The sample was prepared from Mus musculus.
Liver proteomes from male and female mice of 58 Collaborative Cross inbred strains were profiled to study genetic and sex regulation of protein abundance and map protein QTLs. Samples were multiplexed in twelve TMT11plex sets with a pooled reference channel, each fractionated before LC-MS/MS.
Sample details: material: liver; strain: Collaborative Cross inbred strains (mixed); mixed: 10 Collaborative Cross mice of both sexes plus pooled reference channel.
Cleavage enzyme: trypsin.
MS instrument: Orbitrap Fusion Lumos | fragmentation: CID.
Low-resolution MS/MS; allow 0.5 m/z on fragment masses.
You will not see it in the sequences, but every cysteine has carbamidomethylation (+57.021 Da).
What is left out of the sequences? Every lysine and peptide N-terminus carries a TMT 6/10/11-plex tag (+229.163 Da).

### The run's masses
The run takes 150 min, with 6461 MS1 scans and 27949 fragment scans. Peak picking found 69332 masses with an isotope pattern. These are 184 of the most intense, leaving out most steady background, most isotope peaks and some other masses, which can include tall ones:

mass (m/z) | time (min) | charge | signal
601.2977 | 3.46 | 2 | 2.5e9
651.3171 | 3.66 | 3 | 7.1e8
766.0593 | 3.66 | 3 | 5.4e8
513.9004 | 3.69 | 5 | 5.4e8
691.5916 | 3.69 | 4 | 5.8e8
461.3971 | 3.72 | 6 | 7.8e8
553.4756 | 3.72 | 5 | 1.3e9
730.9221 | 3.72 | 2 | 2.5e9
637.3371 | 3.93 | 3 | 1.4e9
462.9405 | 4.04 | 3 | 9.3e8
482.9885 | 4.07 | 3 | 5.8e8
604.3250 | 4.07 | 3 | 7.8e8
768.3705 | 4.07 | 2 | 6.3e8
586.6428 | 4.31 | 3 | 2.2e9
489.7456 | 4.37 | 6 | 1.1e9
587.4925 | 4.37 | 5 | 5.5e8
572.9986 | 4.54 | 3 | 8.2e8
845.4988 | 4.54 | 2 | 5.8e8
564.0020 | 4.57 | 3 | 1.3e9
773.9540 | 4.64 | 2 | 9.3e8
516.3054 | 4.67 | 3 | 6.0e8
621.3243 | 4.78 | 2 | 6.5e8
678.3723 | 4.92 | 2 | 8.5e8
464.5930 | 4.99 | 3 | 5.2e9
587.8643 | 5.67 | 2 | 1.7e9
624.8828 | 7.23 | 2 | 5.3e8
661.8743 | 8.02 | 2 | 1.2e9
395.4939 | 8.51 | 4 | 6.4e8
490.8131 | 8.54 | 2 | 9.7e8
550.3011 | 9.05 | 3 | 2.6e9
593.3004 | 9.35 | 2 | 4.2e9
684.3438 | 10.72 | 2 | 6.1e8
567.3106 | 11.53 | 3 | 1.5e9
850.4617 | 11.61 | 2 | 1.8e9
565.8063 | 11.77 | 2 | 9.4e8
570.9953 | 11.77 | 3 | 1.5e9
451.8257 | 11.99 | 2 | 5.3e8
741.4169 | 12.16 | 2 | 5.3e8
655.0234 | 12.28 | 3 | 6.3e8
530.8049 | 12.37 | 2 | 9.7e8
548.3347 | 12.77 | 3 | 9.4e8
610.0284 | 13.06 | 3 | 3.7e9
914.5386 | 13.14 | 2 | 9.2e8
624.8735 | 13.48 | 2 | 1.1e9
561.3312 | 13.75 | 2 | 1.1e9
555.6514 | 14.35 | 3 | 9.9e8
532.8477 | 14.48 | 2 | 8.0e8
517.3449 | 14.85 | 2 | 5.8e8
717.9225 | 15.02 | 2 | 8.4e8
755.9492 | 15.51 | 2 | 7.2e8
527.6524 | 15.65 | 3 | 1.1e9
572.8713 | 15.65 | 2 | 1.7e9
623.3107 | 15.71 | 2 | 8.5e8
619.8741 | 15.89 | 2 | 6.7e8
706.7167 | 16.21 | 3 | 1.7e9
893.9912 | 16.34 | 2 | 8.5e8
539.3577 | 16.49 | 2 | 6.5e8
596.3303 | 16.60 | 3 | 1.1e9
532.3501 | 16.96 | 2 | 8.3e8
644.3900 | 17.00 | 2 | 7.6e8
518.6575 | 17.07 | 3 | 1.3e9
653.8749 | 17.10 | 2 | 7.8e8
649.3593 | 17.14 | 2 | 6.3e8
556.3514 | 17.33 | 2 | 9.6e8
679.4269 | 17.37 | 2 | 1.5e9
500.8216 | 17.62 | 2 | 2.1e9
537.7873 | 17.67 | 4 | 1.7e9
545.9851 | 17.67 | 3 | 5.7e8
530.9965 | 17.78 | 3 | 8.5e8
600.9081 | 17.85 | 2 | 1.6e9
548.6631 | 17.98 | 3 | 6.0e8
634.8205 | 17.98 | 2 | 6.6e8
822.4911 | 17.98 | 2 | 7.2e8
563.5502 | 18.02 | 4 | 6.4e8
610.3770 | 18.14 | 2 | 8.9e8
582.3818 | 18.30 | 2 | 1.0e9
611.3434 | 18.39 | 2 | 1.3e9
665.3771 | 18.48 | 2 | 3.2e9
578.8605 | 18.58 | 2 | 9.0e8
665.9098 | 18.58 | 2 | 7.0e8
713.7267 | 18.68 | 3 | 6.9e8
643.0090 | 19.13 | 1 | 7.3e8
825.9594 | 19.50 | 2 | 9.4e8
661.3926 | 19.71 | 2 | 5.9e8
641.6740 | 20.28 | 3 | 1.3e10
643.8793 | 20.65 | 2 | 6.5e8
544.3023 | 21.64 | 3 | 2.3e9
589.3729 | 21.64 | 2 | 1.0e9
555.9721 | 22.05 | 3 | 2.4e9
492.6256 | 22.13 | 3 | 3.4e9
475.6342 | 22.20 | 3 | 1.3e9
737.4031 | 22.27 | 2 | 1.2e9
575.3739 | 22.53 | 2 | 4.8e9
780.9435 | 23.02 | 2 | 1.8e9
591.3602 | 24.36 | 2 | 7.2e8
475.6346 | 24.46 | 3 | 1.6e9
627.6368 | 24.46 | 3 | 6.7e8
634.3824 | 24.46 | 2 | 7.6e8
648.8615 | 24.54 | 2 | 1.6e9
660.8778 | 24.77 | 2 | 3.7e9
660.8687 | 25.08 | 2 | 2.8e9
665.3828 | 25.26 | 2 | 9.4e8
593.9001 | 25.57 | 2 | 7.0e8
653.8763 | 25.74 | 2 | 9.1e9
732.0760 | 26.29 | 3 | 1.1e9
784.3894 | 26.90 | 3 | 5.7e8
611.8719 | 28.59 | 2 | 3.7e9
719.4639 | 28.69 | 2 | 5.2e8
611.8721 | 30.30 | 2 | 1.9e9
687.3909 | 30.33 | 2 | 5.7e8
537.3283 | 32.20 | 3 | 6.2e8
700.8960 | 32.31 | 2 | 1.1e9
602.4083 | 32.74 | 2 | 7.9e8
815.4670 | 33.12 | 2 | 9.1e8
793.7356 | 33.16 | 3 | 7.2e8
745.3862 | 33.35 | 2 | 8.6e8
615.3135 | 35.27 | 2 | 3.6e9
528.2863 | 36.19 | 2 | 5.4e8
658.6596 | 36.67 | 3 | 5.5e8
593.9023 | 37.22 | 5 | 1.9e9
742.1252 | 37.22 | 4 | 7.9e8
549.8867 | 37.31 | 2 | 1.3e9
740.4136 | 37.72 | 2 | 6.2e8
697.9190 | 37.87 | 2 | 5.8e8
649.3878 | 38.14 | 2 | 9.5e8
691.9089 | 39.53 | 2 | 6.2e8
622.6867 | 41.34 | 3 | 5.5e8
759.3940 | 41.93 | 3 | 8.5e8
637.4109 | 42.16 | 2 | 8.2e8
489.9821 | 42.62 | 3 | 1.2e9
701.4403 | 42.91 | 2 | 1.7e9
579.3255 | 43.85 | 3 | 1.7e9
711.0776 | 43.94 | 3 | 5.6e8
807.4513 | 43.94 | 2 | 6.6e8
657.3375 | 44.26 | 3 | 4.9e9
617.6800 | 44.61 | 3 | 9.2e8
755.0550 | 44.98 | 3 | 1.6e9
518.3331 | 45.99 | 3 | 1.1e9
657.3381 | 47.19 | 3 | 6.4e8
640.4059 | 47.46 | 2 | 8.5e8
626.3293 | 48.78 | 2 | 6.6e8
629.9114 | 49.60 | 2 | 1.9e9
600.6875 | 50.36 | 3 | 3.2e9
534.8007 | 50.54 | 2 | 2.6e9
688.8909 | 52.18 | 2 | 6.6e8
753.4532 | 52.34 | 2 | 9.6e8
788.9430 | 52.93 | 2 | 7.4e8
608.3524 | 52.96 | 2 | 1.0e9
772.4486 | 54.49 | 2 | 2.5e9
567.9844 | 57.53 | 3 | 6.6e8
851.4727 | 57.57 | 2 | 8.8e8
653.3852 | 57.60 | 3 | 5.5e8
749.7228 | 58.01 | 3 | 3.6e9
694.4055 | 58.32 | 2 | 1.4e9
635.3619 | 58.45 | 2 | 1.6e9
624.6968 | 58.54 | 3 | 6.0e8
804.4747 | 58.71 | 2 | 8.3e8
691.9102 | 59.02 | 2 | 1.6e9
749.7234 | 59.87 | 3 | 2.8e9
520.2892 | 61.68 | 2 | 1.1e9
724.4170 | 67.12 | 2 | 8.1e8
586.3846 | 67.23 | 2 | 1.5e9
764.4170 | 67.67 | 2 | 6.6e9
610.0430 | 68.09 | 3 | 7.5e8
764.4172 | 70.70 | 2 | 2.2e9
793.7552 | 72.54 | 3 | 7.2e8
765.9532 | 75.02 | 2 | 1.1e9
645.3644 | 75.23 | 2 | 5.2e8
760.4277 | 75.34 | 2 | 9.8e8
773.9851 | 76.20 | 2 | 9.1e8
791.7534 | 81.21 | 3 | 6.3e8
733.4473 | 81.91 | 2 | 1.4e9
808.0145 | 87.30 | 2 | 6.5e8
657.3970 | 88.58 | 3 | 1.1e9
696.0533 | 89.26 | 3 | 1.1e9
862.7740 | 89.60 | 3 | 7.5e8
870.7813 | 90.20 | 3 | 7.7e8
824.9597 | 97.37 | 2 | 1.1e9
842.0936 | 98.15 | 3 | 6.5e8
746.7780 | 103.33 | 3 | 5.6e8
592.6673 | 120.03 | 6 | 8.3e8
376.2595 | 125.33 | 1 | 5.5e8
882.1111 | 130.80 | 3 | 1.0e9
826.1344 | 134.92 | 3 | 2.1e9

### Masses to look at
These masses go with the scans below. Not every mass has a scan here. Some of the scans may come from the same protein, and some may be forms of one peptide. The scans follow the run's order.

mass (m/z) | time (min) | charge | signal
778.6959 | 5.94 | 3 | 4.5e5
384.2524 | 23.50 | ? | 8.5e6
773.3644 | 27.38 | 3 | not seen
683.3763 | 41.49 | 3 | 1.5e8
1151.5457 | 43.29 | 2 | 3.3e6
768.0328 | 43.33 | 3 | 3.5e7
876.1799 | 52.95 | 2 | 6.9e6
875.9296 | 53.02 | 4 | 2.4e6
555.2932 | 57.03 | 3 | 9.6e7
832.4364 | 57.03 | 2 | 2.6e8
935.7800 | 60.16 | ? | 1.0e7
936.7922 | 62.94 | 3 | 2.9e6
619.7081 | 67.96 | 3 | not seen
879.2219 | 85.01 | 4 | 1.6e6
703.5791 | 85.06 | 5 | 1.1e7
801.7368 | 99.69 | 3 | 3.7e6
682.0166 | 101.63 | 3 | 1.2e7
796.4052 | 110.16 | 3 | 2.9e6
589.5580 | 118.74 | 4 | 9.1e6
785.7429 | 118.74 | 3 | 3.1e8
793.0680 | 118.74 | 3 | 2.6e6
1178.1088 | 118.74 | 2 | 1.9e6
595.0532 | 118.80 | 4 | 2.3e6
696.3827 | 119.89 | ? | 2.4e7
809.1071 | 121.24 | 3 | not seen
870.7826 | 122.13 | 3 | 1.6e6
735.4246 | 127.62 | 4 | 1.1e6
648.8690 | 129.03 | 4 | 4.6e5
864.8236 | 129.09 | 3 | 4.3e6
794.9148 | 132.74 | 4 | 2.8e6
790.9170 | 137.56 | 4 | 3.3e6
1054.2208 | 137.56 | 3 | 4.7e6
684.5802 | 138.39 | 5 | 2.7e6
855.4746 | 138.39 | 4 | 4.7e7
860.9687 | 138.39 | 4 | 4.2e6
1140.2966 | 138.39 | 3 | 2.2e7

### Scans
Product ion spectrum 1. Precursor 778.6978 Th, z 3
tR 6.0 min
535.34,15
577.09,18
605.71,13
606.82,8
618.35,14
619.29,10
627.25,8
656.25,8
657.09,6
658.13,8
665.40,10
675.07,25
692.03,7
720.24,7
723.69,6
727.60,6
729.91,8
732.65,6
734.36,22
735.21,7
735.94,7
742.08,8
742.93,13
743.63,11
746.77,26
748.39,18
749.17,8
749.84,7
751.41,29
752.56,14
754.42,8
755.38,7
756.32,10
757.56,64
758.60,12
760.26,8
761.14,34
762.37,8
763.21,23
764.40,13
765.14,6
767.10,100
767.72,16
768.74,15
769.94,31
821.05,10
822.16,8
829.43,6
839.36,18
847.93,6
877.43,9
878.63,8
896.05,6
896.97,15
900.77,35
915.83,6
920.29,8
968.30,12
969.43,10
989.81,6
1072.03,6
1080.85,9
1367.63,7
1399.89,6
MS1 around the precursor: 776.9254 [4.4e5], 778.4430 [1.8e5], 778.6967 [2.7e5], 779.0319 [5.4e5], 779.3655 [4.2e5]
Interpretation: AFVDSGAQM[Oxidation]TIM[Oxidation]SQACAER (fairly high)
Explained peaks: 535.34 y4; 577.09 b9(2+); 618.35 b10-18(2+); 627.25 b10(2+); 665.40 y11(2+); 675.07 b11-18(2+); 734.36 y6; 735.21 y6 iso1; 748.39 b12-18(2+); 757.56 b12(2+); 765.14 y13(2+); 877.43 b7; 900.77 b15(2+); 968.30 y8; 1080.85 b18(2+)

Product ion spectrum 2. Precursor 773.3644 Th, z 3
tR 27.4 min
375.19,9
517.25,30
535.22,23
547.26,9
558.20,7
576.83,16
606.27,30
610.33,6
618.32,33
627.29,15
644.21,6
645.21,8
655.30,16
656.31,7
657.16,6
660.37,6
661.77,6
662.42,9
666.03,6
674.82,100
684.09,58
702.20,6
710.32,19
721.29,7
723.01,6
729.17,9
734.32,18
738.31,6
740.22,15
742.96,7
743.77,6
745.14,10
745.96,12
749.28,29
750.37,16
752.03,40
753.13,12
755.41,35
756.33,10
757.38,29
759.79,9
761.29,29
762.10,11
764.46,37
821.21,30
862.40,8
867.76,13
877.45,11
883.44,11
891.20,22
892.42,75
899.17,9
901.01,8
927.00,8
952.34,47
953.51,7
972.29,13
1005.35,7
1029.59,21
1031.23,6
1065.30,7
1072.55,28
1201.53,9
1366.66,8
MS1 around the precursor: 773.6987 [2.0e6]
Compared with scan 1, the neutral mass is about 16.00 Da lighter. Recurring here: scan 1's b7, b9(2+), b10(2+), y4 and y6. Moved by the same mass, divided by the ion's charge: that scan's b15(2+) to 892.42, b18(2+) to 1072.55, y8 to 952.34.
Interpretation: AFVDSGAQM[Oxidation]TIMSQACAER (high)
Explained peaks: 375.19 y3; 535.22 y4; 547.26 b3; 576.83 b9(2+); 606.27 y5; 618.32 b10-18(2+); 627.29 b10(2+); 662.42 b4; 674.82 b11-18(2+); 684.09 b11(2+); 734.32 y6; 749.28 b5 or b12(2+); 821.21 y7; 877.45 b7; 883.44 b15-18(2+); 892.42 b15(2+); 927.00 y17-18(2+); 952.34 y8; 953.51 y8 iso1; 972.29 b16(2+); 1005.35 b8; 1065.30 y9; 1072.55 b18(2+); 1366.66 b11

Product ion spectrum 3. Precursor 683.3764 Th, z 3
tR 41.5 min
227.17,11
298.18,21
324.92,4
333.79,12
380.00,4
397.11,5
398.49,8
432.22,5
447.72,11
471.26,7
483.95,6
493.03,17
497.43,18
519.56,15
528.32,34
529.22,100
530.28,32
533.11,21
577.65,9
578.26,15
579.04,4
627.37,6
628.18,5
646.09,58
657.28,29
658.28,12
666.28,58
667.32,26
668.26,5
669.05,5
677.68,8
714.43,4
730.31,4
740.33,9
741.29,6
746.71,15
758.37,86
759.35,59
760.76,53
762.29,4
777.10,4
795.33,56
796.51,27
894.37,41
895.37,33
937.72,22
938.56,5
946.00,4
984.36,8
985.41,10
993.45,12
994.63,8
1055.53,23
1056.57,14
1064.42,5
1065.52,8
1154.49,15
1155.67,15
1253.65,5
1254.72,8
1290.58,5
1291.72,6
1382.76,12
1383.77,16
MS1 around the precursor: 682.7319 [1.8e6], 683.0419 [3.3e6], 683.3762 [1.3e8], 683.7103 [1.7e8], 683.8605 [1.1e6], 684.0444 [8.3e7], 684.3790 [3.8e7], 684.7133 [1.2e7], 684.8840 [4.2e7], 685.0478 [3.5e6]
Interpretation: AGLWTPEAVVEHPSAVR (high)
Explained peaks: 333.79 y6(2+); 432.22 y4; 447.72 y8(2+); 471.26 b3; 497.43 y9(2+); 528.32 b8(2+); 529.22 y5; 530.28 y5 iso1; 533.11 y10(2+); 578.26 b9(2+); 627.37 b10(2+); 646.09 y12(2+); 657.28 b4; 658.28 b4 iso1; 666.28 y6; 667.32 y6 iso1; 740.33 b5-18; 741.29 b5-18 iso1; 758.37 b5; 760.76 b12(2+); 795.33 y7; 796.51 y7 iso1; 894.37 y8; 937.72 b16(2+); 984.36 b7; 993.45 y9; 994.63 y9 iso1; 1055.53 b8; 1056.57 b8 iso1; 1064.42 y10; 1154.49 b9; 1253.65 b10; 1290.58 y12; 1382.76 b11

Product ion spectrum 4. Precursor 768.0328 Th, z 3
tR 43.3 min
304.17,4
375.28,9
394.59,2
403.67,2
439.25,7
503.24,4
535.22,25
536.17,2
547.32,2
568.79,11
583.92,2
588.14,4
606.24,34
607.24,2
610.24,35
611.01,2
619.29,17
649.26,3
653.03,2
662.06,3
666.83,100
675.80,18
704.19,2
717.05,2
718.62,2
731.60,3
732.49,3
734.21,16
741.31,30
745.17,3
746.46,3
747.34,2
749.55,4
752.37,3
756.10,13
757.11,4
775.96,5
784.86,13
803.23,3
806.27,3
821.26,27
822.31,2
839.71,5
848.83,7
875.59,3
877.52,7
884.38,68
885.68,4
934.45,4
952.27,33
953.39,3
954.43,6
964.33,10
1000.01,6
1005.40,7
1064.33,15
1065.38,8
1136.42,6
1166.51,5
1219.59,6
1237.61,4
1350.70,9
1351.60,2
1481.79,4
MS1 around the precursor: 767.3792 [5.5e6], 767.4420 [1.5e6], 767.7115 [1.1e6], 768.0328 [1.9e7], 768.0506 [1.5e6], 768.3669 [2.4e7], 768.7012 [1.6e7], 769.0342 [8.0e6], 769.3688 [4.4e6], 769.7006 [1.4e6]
Compared with scan 2, the neutral mass is about 15.99 Da lighter. Recurring here: that scan's b7, b8, y3, y4, y5, y6, y7 and y8. Moved by the same mass, divided by the ion's charge: that scan's b9(2+) to 568.79, b10(2+) to 619.29, b11 to 1350.70, b11(2+) to 675.80, b15(2+) to 884.38.
Interpretation: AFVDSGAQMTIMSQACAER (high)
Explained peaks: 304.17 y2; 375.28 y3; 535.22 y4; 536.17 y4 iso1; 547.32 b3; 568.79 b9(2+); 583.92 y10(2+); 588.14 y5-18; 606.24 y5; 607.24 y5 iso1; 610.24 b10-18(2+); 619.29 b10(2+); 649.26 y11(2+); 666.83 b11-18(2+); 675.80 b11(2+); 734.21 y6; 741.31 b12(2+); 784.86 b13(2+); 803.23 y7-18; 806.27 b6; 821.26 y7; 822.31 y7 iso1; 848.83 b14(2+); 877.52 b7; 884.38 b15(2+); 952.27 y8; 953.39 y8 iso1; 964.33 b16(2+); 1000.01 b17(2+); 1005.40 b8; 1064.33 b18(2+); 1136.42 b9; 1166.51 y10; 1219.59 b10-18; 1237.61 b10; 1350.70 b11; 1351.60 b11 iso1; 1481.79 b12

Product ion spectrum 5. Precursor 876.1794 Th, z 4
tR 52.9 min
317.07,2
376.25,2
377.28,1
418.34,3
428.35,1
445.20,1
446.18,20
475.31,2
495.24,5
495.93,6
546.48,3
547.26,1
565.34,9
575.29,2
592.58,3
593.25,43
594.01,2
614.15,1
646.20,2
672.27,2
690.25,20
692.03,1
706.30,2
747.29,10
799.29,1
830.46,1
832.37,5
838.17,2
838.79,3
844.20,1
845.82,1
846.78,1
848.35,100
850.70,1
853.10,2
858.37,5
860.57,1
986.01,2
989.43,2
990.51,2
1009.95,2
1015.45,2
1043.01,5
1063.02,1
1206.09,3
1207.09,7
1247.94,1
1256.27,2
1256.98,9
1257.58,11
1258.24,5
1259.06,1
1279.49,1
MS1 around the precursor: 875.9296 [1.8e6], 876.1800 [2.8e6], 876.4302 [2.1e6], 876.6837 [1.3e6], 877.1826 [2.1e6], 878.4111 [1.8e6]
Interpretation: EVGAPVAVTM[Oxidation]CIGPEGDMHDVTPGECAVK with an M+1 precursor (medium); alternatively EVGAPVAVTMCIGPEGDM[Oxidation]HDVTPGECAVK with an M+1 precursor (very low)
Localization is not certain.
Explained peaks (best match): 418.34 y5(2+); 475.31 y2; 495.24 y7(2+); 546.48 y3; 989.43 y7; 1206.09 b21(2+); 1256.98 b22(2+)

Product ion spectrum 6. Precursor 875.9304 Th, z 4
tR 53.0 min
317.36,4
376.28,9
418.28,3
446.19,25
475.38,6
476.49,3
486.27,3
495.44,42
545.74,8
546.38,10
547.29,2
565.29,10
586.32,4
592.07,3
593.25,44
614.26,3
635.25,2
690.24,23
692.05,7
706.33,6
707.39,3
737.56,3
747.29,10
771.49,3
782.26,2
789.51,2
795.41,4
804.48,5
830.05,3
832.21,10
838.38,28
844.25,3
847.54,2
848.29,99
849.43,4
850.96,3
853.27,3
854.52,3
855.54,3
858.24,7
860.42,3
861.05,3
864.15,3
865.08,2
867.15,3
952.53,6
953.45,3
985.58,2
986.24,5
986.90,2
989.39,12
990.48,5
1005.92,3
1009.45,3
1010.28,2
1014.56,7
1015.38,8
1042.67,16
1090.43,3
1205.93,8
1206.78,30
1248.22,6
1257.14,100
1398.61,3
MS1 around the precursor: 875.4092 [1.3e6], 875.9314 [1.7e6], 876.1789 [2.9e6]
Interpretation: EVGAPVAVTM[Oxidation]CIGPEGDMHDVTPGECAVK (high)
Explained peaks: 376.28 y1; 475.38 y2; 495.44 y7(2+); 545.74 y8(2+); 546.38 y3; 547.29 y3 iso1; 586.32 b4; 706.33 y4; 707.39 y4 iso1; 952.53 b8; 953.45 b8 iso1; 989.39 y7; 990.48 y7 iso1; 1014.56 y17(2+); 1015.38 y27(3+); 1205.93 b21(2+)

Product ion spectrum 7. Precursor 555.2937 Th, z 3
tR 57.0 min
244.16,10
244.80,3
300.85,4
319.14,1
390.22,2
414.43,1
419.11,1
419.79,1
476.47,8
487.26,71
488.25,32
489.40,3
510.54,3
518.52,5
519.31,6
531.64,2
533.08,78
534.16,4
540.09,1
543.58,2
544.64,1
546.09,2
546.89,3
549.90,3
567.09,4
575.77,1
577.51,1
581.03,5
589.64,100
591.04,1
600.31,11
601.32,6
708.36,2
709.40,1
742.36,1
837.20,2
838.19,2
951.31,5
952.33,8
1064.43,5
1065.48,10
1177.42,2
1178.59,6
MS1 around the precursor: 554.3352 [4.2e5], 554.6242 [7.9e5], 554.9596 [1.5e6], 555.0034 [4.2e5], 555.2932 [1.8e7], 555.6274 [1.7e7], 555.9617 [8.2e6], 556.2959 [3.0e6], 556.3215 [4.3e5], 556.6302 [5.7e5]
Interpretation: EYWENLLPASGR (high)
Explained peaks: 244.16 y5(2+); 300.85 y6(2+); 487.26 y5; 533.08 b6(2+); 589.64 b7(2+); 600.31 y6; 601.32 y6 iso1; 951.31 b5; 1064.43 b6; 1177.42 b7

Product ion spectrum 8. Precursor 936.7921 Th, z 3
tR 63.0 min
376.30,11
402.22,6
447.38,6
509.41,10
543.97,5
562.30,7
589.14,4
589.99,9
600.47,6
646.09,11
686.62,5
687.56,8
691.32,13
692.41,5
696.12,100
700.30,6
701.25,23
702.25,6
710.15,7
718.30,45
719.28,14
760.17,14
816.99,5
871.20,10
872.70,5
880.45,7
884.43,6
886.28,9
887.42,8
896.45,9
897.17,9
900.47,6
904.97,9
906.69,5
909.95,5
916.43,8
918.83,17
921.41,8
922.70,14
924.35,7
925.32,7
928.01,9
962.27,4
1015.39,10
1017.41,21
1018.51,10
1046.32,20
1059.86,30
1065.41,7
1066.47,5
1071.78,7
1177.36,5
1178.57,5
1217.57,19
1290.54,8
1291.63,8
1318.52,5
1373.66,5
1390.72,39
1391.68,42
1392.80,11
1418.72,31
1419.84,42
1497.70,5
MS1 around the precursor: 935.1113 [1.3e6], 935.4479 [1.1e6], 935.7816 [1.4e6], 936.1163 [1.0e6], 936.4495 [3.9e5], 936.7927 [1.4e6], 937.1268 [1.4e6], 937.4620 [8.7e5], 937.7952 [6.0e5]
Interpretation: DGTSQPAMCLQPDIM[Oxidation]NLEDAK (high)
Explained peaks: 376.30 y1; 402.22 b2; 447.38 y2; 509.41 b8(2+); 562.30 y3; 646.09 b10(2+); 691.32 y4; 692.41 y4 iso1; 696.12 y10(2+); 700.30 b5-18; 701.25 b5-17 or b11-18(2+); 718.30 b5; 719.28 b5 iso1; 760.17 y11(2+); 886.28 b7; 896.45 y13(2+); 900.47 y6-18; 1017.41 b8; 1018.51 b8 iso1; 1046.32 y16(2+); 1059.86 b17(2+); 1065.41 y7; 1066.47 y7 iso1; 1177.36 b9; 1178.57 y8; 1290.54 b10; 1291.63 b10 iso1; 1373.66 y10-17; 1390.72 y10; 1391.68 y10 iso1; 1418.72 b11; 1497.70 b12-18

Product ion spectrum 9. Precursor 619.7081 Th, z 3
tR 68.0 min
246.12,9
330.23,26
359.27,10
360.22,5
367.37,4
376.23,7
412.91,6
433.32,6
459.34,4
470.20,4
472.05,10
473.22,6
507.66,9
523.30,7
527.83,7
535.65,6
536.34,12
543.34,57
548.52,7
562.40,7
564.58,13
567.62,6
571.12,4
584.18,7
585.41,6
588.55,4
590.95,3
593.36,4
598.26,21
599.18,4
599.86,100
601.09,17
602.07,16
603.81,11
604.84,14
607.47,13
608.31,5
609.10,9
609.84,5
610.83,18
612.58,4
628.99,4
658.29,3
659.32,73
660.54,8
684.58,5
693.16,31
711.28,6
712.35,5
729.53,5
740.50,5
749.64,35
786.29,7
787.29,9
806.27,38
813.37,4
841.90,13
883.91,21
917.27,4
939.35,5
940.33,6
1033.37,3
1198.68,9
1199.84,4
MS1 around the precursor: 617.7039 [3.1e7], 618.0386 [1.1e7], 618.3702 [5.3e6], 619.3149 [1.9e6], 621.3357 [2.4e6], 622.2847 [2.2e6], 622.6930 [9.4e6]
Interpretation: TQSLLLEAIPEGK (low); alternatively LQLQEDELAVLK (very low)
Different peptides fit this precursor.
Explained peaks (best match): 330.23 y4(2+) or b4(2+); 359.27 y1-17; 376.23 y1; 433.32 y2; 459.34 b2; 507.66 b7(2+); 543.34 y8(2+) or b8(2+); 562.40 y3; 599.86 y9(2+) or b9(2+); 659.32 y4 or b4; 1198.68 y9 or b9

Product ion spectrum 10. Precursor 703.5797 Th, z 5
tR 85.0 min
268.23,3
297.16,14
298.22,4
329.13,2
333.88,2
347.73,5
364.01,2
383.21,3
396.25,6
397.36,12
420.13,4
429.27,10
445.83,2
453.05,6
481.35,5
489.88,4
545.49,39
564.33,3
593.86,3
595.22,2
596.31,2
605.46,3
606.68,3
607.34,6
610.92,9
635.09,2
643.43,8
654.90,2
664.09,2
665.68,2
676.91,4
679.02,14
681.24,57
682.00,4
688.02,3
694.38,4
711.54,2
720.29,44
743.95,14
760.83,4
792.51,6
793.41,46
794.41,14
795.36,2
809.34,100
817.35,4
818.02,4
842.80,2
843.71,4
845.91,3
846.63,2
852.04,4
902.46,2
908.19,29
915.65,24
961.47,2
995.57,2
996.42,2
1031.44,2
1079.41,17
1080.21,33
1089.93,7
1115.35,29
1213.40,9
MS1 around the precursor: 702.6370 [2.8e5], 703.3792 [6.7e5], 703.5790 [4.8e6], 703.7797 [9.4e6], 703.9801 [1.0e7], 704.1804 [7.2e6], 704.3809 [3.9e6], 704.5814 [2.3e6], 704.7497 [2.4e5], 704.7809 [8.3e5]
Interpretation: HLDVVPAQPVAPACPVLVLVGQHDSPEFHR (high)
Explained peaks: 347.73 b4(2+); 397.36 b5(2+); 481.35 b7(2+); 545.49 b8(2+); 593.86 b9(2+); 595.22 b3; 610.92 y16(3+); 643.43 b10(2+); 654.90 y11(2+); 679.02 b11(2+); 694.38 b4; 711.54 y12(2+); 720.29 y19(3+); 743.95 y20(3+); 793.41 b5; 794.41 b5 iso1; 809.34 y22(3+); 908.19 y25(3+); 915.65 y16(2+); 995.57 y17(2+); 1079.41 y19(2+); 1115.35 y20(2+); 1213.40 y22(2+)

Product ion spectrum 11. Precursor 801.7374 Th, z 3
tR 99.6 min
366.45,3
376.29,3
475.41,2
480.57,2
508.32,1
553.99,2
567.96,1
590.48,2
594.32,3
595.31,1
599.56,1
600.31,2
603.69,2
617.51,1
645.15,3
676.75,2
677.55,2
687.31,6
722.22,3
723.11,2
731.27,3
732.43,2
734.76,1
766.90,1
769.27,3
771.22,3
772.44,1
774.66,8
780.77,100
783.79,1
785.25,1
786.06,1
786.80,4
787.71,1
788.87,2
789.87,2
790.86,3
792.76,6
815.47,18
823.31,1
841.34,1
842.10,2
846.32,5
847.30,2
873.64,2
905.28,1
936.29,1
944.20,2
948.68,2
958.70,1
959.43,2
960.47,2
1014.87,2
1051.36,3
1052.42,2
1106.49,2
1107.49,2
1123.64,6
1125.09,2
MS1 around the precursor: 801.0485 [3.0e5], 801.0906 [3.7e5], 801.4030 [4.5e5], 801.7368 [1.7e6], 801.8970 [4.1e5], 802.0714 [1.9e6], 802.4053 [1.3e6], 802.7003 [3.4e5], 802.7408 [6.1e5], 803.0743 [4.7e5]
Interpretation: YDVDTLDM[Oxidation]VFLDHW[Dioxidation]K (fairly high)
Explained peaks: 376.29 y1; 722.22 b4; 731.27 y3; 732.43 y3 iso1; 790.86 y10(2+); 846.32 y4; 847.30 y4 iso1; 959.43 y5; 1051.36 b7; 1052.42 b7 iso1

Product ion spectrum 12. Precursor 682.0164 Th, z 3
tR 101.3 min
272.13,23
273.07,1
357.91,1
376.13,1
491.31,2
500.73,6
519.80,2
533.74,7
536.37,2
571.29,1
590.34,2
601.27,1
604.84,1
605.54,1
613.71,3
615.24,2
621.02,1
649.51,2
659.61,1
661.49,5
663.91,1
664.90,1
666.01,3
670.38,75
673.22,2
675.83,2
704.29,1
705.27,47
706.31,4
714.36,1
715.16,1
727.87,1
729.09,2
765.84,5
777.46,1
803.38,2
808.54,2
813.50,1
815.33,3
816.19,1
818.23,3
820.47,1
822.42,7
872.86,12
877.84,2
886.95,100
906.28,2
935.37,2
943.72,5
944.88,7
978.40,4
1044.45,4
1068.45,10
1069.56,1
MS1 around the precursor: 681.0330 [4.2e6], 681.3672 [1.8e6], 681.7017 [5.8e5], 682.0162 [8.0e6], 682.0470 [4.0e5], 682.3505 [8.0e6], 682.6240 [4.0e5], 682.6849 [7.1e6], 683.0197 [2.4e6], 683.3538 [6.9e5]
Interpretation: GGFVDLPEYPFGLEPR + a sodium ion in place of a proton (+21.982 Da) (site open) (fairly high)
Explained peaks: 272.13 y2; 491.31 b3; 533.74 b8(2+); 613.71 y10(2+); 615.24 b9(2+); 670.38 y11(2+); 705.27 b5; 706.31 b5 iso1; 765.84 b12(2+); 815.33 y7; 816.19 y7 iso1; 818.23 b6; 822.42 b13(2+); 877.84 b14-18(2+); 886.95 b14(2+); 935.37 b15(2+); 978.40 y8

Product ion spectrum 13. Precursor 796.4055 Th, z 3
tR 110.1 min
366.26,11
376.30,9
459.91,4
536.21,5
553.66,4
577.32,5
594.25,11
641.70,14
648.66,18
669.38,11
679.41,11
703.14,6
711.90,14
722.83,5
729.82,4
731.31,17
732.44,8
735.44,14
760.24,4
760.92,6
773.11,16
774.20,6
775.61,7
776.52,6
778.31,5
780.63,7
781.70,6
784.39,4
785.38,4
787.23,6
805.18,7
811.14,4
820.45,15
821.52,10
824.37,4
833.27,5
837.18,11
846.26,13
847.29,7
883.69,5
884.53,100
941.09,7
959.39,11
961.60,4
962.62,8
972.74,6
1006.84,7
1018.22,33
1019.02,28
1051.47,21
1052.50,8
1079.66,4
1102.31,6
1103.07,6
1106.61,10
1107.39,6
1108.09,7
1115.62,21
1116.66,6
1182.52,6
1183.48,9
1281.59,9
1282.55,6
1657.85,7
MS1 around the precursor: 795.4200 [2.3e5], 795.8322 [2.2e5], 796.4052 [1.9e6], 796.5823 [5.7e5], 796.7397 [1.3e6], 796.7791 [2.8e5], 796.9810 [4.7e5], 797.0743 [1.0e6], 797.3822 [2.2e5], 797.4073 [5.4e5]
Relative to scan 11, the neutral mass is about 16.00 Da lighter. The peaks in common include scan 11's b7, y1, y3, y4 and y5.
Interpretation: YDVDTLDMVFLDHW[Dioxidation]K (fairly high)
Explained peaks: 366.26 y3(2+); 376.30 y1; 577.32 y2-17; 594.25 y2; 641.70 b9(2+); 731.31 y3; 732.44 y3 iso1; 824.37 y11-18(2+); 833.27 y11(2+); 846.26 y4; 847.29 y4 iso1; 959.39 y5; 1051.47 b7; 1052.50 b7 iso1; 1106.61 y6; 1182.52 b8; 1281.59 b9; 1282.55 b9 iso1

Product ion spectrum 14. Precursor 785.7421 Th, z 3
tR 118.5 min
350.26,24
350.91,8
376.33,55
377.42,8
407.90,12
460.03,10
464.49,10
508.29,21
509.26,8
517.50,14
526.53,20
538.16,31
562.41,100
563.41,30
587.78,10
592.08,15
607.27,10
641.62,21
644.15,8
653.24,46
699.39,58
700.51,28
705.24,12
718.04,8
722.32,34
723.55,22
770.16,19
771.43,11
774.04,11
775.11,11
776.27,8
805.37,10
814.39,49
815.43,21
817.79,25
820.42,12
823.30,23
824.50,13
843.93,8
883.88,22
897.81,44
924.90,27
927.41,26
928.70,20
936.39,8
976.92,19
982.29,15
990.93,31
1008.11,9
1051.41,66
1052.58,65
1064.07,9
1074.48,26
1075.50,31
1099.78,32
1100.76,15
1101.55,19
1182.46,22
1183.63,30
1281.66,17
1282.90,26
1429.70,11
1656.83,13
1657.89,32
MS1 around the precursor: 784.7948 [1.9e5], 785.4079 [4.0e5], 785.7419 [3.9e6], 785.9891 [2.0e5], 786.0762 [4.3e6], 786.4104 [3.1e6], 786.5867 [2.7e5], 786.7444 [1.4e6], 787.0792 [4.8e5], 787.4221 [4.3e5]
Relative to scan 13, the neutral mass is about 31.99 Da lighter. Shared peaks include scan 13's b7, b8, b9, b9(2+) and y1. Shifted by that mass, divided by the ion's charge: that scan's y2 to 562.41, y3 to 699.39, y3(2+) to 350.26, y4 to 814.39, y5 to 927.41.
Interpretation: YDVDTLDMVFLDHWK (high)
Explained peaks: 350.26 y3(2+); 376.33 y1; 377.42 y1 iso1; 407.90 y4(2+); 464.49 y5(2+); 508.29 b2; 509.26 b2 iso1; 526.53 b7(2+); 562.41 y2; 563.41 y2 iso1; 587.78 y7(2+); 592.08 b8(2+); 607.27 b3; 641.62 b9(2+); 653.24 y8(2+); 699.39 y3; 700.51 y3 iso1; 722.32 b4; 771.43 b11(2+); 805.37 b5-18; 814.39 y4; 815.43 y4 iso1; 817.79 y11(2+); 823.30 b5; 824.50 b5 iso1; 897.81 b13(2+); 924.90 y13(2+); 927.41 y5; 936.39 b6; 990.93 b14(2+); 1051.41 b7; 1074.48 y6; 1182.46 b8; 1281.66 b9; 1656.83 b12

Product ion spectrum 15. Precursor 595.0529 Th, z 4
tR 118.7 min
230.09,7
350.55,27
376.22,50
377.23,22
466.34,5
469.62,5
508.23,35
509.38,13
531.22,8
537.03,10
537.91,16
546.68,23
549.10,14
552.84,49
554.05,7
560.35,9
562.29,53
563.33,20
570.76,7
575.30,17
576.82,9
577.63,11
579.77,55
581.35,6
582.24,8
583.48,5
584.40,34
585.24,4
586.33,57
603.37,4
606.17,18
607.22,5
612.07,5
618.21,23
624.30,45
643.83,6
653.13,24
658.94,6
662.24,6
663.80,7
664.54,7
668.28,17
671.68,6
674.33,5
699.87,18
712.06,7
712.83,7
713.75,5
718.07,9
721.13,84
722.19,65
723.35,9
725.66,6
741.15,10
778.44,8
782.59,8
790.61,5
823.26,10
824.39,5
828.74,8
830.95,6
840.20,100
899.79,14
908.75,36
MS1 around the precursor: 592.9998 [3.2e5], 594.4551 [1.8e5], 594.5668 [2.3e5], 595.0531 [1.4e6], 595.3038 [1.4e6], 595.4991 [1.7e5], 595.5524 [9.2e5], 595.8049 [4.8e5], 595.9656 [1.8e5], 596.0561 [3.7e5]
Against scan 14, this peptide measures about 21.98 Da heavier. Recurring here: scan 14's b2, b5, y1, y2 and y8(2+). Shifted by that mass, divided by the ion's charge: scan 14's b11(2+) to 782.59, b13(2+) to 908.75, y11(2+) to 828.74.
Interpretation: YDVDTLDMVFLDHWK with a sodium ion in place of a proton (+21.982 Da) (unlocalised) (fairly high)
Explained peaks: 376.22 y1; 508.23 b2; 509.38 b2 iso1; 537.91 y6(2+); 552.84 y11(3+); 562.29 y2; 563.33 y2 iso1; 624.30 y13(3+); 653.13 y8(2+); 721.13 y9(2+); 782.59 b11(2+); 823.26 b5; 824.39 b5 iso1; 828.74 y11(2+); 830.95 b12-18(2+); 840.20 b12(2+); 908.75 b13(2+)

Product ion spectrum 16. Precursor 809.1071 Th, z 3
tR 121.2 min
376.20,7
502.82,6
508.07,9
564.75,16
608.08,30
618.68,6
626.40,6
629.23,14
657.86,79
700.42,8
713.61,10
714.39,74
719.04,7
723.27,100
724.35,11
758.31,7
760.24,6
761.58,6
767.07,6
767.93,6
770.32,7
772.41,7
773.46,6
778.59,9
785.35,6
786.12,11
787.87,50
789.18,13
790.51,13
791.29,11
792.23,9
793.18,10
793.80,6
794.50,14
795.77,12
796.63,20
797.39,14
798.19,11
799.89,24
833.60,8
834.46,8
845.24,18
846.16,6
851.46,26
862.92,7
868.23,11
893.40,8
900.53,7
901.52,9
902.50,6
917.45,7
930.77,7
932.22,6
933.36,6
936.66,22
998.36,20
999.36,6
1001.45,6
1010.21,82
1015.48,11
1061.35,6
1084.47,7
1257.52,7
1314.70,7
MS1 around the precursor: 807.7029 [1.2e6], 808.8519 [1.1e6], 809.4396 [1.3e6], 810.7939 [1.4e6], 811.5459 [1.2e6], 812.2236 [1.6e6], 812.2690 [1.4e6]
Interpretation: ESPPEVFIEGIFQPSYK (high)
Explained peaks: 376.20 y1; 564.75 b8(2+); 626.40 y3; 629.23 b9(2+); 657.86 b10(2+); 714.39 b11(2+); 723.27 y4; 724.35 y4 iso1; 770.32 y11-18(2+); 787.87 b12(2+); 851.46 y5; 868.23 b6; 893.40 y13(2+); 900.53 b14(2+); 998.36 y6; 999.36 y6 iso1; 1015.48 b7; 1257.52 b9; 1314.70 b10

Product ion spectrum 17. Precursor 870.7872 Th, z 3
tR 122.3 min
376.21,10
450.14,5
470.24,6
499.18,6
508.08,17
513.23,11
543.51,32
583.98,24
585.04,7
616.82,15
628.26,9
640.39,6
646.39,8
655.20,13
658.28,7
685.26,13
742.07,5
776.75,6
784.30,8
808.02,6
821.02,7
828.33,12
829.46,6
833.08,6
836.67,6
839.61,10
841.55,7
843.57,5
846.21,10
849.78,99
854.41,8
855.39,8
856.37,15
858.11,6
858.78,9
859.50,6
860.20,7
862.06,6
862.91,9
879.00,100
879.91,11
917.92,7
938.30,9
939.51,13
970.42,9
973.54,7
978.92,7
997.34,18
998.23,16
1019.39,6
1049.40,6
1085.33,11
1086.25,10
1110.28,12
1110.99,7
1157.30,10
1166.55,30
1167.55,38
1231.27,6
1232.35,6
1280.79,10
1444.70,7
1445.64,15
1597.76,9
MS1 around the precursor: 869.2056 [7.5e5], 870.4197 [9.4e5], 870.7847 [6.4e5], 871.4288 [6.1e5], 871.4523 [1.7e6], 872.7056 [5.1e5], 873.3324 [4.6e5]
Interpretation: EM[Oxidation]LGDFM[Oxidation]FVIPALQVAHFQR (fairly high)
Explained peaks: 450.14 y3; 543.51 b7(2+); 583.98 y10(2+); 616.82 b8(2+); 854.41 b13-18(2+); 938.30 b6; 1085.33 b7; 1166.55 y10; 1232.35 b8; 1444.70 b10

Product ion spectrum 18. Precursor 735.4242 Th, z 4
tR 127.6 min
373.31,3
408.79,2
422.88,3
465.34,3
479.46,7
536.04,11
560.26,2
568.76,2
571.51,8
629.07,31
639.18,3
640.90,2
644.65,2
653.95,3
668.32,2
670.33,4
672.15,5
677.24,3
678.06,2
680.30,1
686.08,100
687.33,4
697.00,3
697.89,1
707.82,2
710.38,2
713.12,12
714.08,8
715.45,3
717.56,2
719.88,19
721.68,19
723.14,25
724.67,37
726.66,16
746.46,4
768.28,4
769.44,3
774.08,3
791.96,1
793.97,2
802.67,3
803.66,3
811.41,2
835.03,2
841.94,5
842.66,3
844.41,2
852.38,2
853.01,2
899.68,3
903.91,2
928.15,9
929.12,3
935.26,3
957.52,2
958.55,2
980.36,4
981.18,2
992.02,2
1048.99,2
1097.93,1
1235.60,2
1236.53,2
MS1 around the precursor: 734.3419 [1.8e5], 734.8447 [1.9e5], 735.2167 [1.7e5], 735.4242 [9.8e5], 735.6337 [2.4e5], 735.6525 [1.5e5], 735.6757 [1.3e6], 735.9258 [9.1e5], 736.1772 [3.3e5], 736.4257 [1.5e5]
Interpretation: no confident match

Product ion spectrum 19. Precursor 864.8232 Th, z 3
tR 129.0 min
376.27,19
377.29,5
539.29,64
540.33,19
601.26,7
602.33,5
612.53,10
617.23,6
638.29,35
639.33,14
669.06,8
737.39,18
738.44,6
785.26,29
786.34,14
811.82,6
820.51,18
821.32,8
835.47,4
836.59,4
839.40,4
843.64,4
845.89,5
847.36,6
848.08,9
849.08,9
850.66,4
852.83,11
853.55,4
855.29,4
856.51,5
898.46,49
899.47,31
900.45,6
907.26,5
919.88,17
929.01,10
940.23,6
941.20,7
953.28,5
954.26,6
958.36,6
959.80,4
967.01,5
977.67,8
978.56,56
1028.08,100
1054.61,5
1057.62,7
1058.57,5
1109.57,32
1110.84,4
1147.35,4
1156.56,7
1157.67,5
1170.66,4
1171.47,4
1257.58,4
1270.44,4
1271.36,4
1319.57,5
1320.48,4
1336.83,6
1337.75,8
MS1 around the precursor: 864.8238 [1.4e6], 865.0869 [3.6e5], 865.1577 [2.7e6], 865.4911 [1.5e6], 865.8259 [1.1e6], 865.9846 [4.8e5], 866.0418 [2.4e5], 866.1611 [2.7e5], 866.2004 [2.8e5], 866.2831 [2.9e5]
Interpretation: QSGVALLPDLISDTSEVVYK (high)
Explained peaks: 376.27 y1; 377.29 y1 iso1; 539.29 y2; 540.33 y2 iso1; 601.26 b4; 612.53 b10(2+); 638.29 y3; 639.33 y3 iso1; 669.06 b11(2+); 737.39 y4; 738.44 y4 iso1; 785.26 b6; 786.34 b6 iso1; 820.51 b14(2+); 848.08 y13(2+); 898.46 b7; 899.47 b7 iso1; 919.88 b16-18(2+) or b16-17(2+); 1054.61 y7; 1336.83 b11

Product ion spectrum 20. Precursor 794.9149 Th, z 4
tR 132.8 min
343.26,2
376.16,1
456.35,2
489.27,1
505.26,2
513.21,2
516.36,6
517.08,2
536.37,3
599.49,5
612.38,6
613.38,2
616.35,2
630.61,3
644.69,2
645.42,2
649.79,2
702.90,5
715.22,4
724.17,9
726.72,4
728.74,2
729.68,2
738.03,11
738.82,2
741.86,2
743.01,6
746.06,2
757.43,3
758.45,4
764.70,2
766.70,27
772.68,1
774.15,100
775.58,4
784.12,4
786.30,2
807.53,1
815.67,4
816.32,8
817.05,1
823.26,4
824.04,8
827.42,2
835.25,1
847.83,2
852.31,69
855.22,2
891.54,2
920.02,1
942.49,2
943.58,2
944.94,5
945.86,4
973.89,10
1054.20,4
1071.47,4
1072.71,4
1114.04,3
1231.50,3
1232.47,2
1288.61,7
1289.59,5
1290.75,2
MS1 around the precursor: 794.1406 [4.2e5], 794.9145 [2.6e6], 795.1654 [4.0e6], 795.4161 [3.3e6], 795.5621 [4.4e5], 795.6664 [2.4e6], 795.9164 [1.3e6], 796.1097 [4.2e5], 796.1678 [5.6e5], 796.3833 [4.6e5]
Interpretation: IIGVNTDECGWGVPMFM[Oxidation]GLDHIIK (low); alternatively IIGVNTDECGWGVPM[Oxidation]FMGLDHIIK (low)
Localization is not certain.
Explained peaks (best match): 456.35 b2; 612.38 b4; 613.38 b4 iso1; 738.03 b11(2+); 757.43 b12-18(2+); 766.70 b12(2+); 774.15 y11(2+); 852.31 y13(2+); 944.94 y14(2+); 973.89 y15(2+); 1071.47 b8; 1231.50 b9; 1232.47 b9 iso1; 1288.61 b10; 1289.59 b10 iso1

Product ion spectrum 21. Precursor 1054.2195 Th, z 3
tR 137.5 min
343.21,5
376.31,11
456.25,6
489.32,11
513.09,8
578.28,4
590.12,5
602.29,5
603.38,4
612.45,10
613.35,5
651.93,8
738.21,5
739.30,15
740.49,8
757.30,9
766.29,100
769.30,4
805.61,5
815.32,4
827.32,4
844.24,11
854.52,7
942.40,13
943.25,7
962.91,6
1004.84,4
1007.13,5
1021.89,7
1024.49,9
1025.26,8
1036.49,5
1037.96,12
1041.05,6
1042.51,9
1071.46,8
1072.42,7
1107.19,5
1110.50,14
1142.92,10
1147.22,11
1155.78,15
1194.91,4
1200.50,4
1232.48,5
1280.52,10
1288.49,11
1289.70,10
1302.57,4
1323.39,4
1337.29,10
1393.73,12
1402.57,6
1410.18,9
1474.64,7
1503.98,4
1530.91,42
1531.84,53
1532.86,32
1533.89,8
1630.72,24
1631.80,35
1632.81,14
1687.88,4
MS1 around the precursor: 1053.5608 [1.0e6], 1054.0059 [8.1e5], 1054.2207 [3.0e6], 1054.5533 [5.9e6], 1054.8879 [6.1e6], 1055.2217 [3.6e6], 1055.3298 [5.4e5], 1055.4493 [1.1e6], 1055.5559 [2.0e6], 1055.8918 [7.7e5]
Interpretation: IIGVNTDECGWGVPMFMGLDHIIK (high)
Explained peaks: 343.21 b1; 376.31 y1; 456.25 b2; 489.32 y2; 578.28 y8(2+); 602.29 y3; 612.45 b4; 613.35 b4 iso1; 651.93 y9(2+); 739.30 y4; 740.49 y4 iso1; 757.30 b12-18(2+); 766.29 b12(2+); 815.32 y12(2+); 827.32 b6; 844.24 y13(2+); 854.52 y5; 942.40 b7; 943.25 b7 iso1; 1024.49 y7; 1036.49 y16-18(2+); 1071.46 b8; 1072.42 b8 iso1; 1110.50 y17(2+); 1155.78 y8; 1280.52 b21(2+); 1288.49 b10; 1302.57 y9; 1410.18 y23(2+); 1474.64 b11; 1530.91 y11; 1531.84 b12; 1532.86 b12 iso1; 1630.72 b13

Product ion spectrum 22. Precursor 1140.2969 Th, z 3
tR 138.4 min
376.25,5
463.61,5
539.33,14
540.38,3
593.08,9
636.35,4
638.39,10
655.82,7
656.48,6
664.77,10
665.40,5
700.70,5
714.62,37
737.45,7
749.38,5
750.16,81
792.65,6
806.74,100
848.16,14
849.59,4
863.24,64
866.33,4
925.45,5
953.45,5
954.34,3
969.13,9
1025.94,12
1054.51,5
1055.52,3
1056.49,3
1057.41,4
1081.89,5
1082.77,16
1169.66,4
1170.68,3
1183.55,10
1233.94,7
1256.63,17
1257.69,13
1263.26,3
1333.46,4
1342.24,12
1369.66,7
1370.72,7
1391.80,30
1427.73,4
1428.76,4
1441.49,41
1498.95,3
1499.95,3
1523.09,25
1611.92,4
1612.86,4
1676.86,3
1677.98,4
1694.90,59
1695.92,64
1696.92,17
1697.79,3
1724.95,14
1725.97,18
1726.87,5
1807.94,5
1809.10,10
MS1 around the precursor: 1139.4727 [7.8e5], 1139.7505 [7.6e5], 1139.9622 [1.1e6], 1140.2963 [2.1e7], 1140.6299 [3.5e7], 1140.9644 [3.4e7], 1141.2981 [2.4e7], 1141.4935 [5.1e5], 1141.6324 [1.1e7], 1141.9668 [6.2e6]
Against scan 19, this peptide measures about 826.42 Da heavier. Recurring here: scan 19's y1, y2, y3, y4, y7 and y13(2+). Moved by the same mass, divided by the ion's charge: that scan's b4 to 1427.73 (b12 here), b6 to 1611.92 (b14 here), b7 to 1724.95 (b15 here), b10(2+) to 1025.94 (b18(2+) here), b14(2+) to 1233.94 (b22(2+) here).
Interpretation: GLFHGAIMQSGVALLPDLISDTSEVVYK (high)
Explained peaks: 376.25 y1; 539.33 y2; 540.38 y2 iso1; 593.08 b9(2+); 636.35 b10(2+); 638.39 y3; 664.77 b11(2+); 714.62 b12(2+); 737.45 y4; 750.16 b13(2+); 806.74 b14(2+); 848.16 y13(2+); 863.24 b15(2+); 925.45 b7; 953.45 y6; 954.34 y6 iso1; 969.13 b17(2+); 1025.94 b18(2+); 1054.51 y7; 1055.52 y7 iso1; 1056.49 b8; 1169.66 y8; 1170.68 y8 iso1; 1183.55 b21(2+); 1233.94 b22(2+); 1256.63 y9; 1257.69 y9 iso1; 1369.66 y10; 1370.72 y10 iso1; 1427.73 b12; 1611.92 b14; 1612.86 b14 iso1; 1676.86 y13-18; 1694.90 y13; 1695.92 y13 iso1; 1724.95 b15; 1725.97 b15 iso1; 1807.94 y14

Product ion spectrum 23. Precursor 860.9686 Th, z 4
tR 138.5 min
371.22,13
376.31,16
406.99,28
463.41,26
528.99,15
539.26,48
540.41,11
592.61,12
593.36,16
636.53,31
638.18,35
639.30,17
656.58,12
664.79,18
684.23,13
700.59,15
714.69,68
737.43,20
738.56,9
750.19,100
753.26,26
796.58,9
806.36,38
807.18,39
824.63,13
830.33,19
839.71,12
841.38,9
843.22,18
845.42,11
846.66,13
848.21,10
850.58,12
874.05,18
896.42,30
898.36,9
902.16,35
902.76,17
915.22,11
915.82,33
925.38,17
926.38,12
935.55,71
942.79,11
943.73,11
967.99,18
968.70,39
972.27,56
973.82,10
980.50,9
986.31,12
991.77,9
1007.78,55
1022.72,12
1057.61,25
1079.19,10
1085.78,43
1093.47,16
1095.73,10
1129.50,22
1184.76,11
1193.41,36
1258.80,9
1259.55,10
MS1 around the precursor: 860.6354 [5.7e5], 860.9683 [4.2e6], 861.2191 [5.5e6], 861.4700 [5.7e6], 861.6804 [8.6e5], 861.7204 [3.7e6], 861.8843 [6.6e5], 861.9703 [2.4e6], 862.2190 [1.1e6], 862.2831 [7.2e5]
Interpretation: unassigned

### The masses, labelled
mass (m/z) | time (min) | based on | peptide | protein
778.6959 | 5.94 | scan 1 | AFVDSGAQM[Oxidation]TIM[Oxidation]SQACAER | Ddi2 (or a close relative)
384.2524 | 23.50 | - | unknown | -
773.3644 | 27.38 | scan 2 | AFVDSGAQM[Oxidation]TIMSQACAER | Ddi2 (or a close relative)
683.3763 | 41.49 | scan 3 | AGLWTPEAVVEHPSAVR | Bhmt2
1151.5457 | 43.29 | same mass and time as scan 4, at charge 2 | AFVDSGAQMTIMSQACAER | Ddi2 (or a close relative)
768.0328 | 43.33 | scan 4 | AFVDSGAQMTIMSQACAER | Ddi2 (or a close relative)
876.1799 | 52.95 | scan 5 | EVGAPVAVTM[Oxidation]CIGPEGDMHDVTPGECAVK with an M+1 precursor (site uncertain) | Bhmt2
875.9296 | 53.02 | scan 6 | EVGAPVAVTM[Oxidation]CIGPEGDMHDVTPGECAVK | Bhmt2
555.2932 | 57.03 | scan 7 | EYWENLLPASGR | Bhmt2
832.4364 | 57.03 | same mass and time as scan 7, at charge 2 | EYWENLLPASGR | Bhmt2
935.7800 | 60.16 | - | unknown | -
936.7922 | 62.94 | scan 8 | DGTSQPAMCLQPDIM[Oxidation]NLEDAK | Ces2a
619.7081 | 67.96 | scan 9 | TQSLLLEAIPEGK (uncertain) | Zfyve26, if the peptide is right
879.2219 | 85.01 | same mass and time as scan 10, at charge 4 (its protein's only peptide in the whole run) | HLDVVPAQPVAPACPVLVLVGQHDSPEFHR | Afmid (rests on one peptide)
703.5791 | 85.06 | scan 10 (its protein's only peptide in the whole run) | HLDVVPAQPVAPACPVLVLVGQHDSPEFHR | Afmid (rests on one peptide)
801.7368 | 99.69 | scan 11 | YDVDTLDM[Oxidation]VFLDHW[Dioxidation]K | Comt
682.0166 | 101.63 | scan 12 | GGFVDLPEYPFGLEPR and a sodium ion in place of a proton (+21.982 Da), position not fixed by the fragments | Bhmt2
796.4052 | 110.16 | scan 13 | YDVDTLDMVFLDHW[Dioxidation]K | Comt
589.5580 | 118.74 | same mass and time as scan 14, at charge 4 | YDVDTLDMVFLDHWK | Comt
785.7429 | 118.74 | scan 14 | YDVDTLDMVFLDHWK | Comt
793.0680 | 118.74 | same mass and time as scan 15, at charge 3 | YDVDTLDMVFLDHWK, carrying a sodium ion in place of a proton (+21.982 Da) at an undetermined site | Comt
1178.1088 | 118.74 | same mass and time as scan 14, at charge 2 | YDVDTLDMVFLDHWK | Comt
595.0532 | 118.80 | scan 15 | YDVDTLDMVFLDHWK with a sodium ion in place of a proton (+21.982 Da); the site is not settled | Comt
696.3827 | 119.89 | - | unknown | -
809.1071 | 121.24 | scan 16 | ESPPEVFIEGIFQPSYK | Zfyve26
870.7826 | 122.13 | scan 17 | EM[Oxidation]LGDFM[Oxidation]FVIPALQVAHFQR | Ces2a
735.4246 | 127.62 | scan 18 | unknown | -
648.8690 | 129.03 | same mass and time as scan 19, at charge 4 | QSGVALLPDLISDTSEVVYK | Ces2a
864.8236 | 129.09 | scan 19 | QSGVALLPDLISDTSEVVYK | Ces2a
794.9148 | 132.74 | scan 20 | IIGVNTDECGWGVPMFM[Oxidation]GLDHIIK (site uncertain) | Ces2a
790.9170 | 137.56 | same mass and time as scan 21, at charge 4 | IIGVNTDECGWGVPMFMGLDHIIK | Ces2a
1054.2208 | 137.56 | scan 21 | IIGVNTDECGWGVPMFMGLDHIIK | Ces2a
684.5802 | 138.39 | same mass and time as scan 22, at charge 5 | GLFHGAIMQSGVALLPDLISDTSEVVYK | Ces2a
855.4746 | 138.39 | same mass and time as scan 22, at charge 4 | GLFHGAIMQSGVALLPDLISDTSEVVYK | Ces2a
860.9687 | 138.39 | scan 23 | unknown | -
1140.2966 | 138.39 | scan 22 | GLFHGAIMQSGVALLPDLISDTSEVVYK | Ces2a

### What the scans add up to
- Scans 3, 5, 6, 7 and 12: 4 peptides of S-methylmethionine--homocysteine S-methyltransferase BHMT2 (Bhmt2, Q91WS4). These scans cover residues 41-57, 167-195, 250-265 and 341-352 of its 363 residues.
- Scans 8, 17, 19, 20, 21 and 22: 5 peptides of Pyrethroid hydrolase Ces2a (Ces2a, Q8QZR3). These scans cover residues 87-107, 244-271, 337-360 and 408-427 of its 558 residues.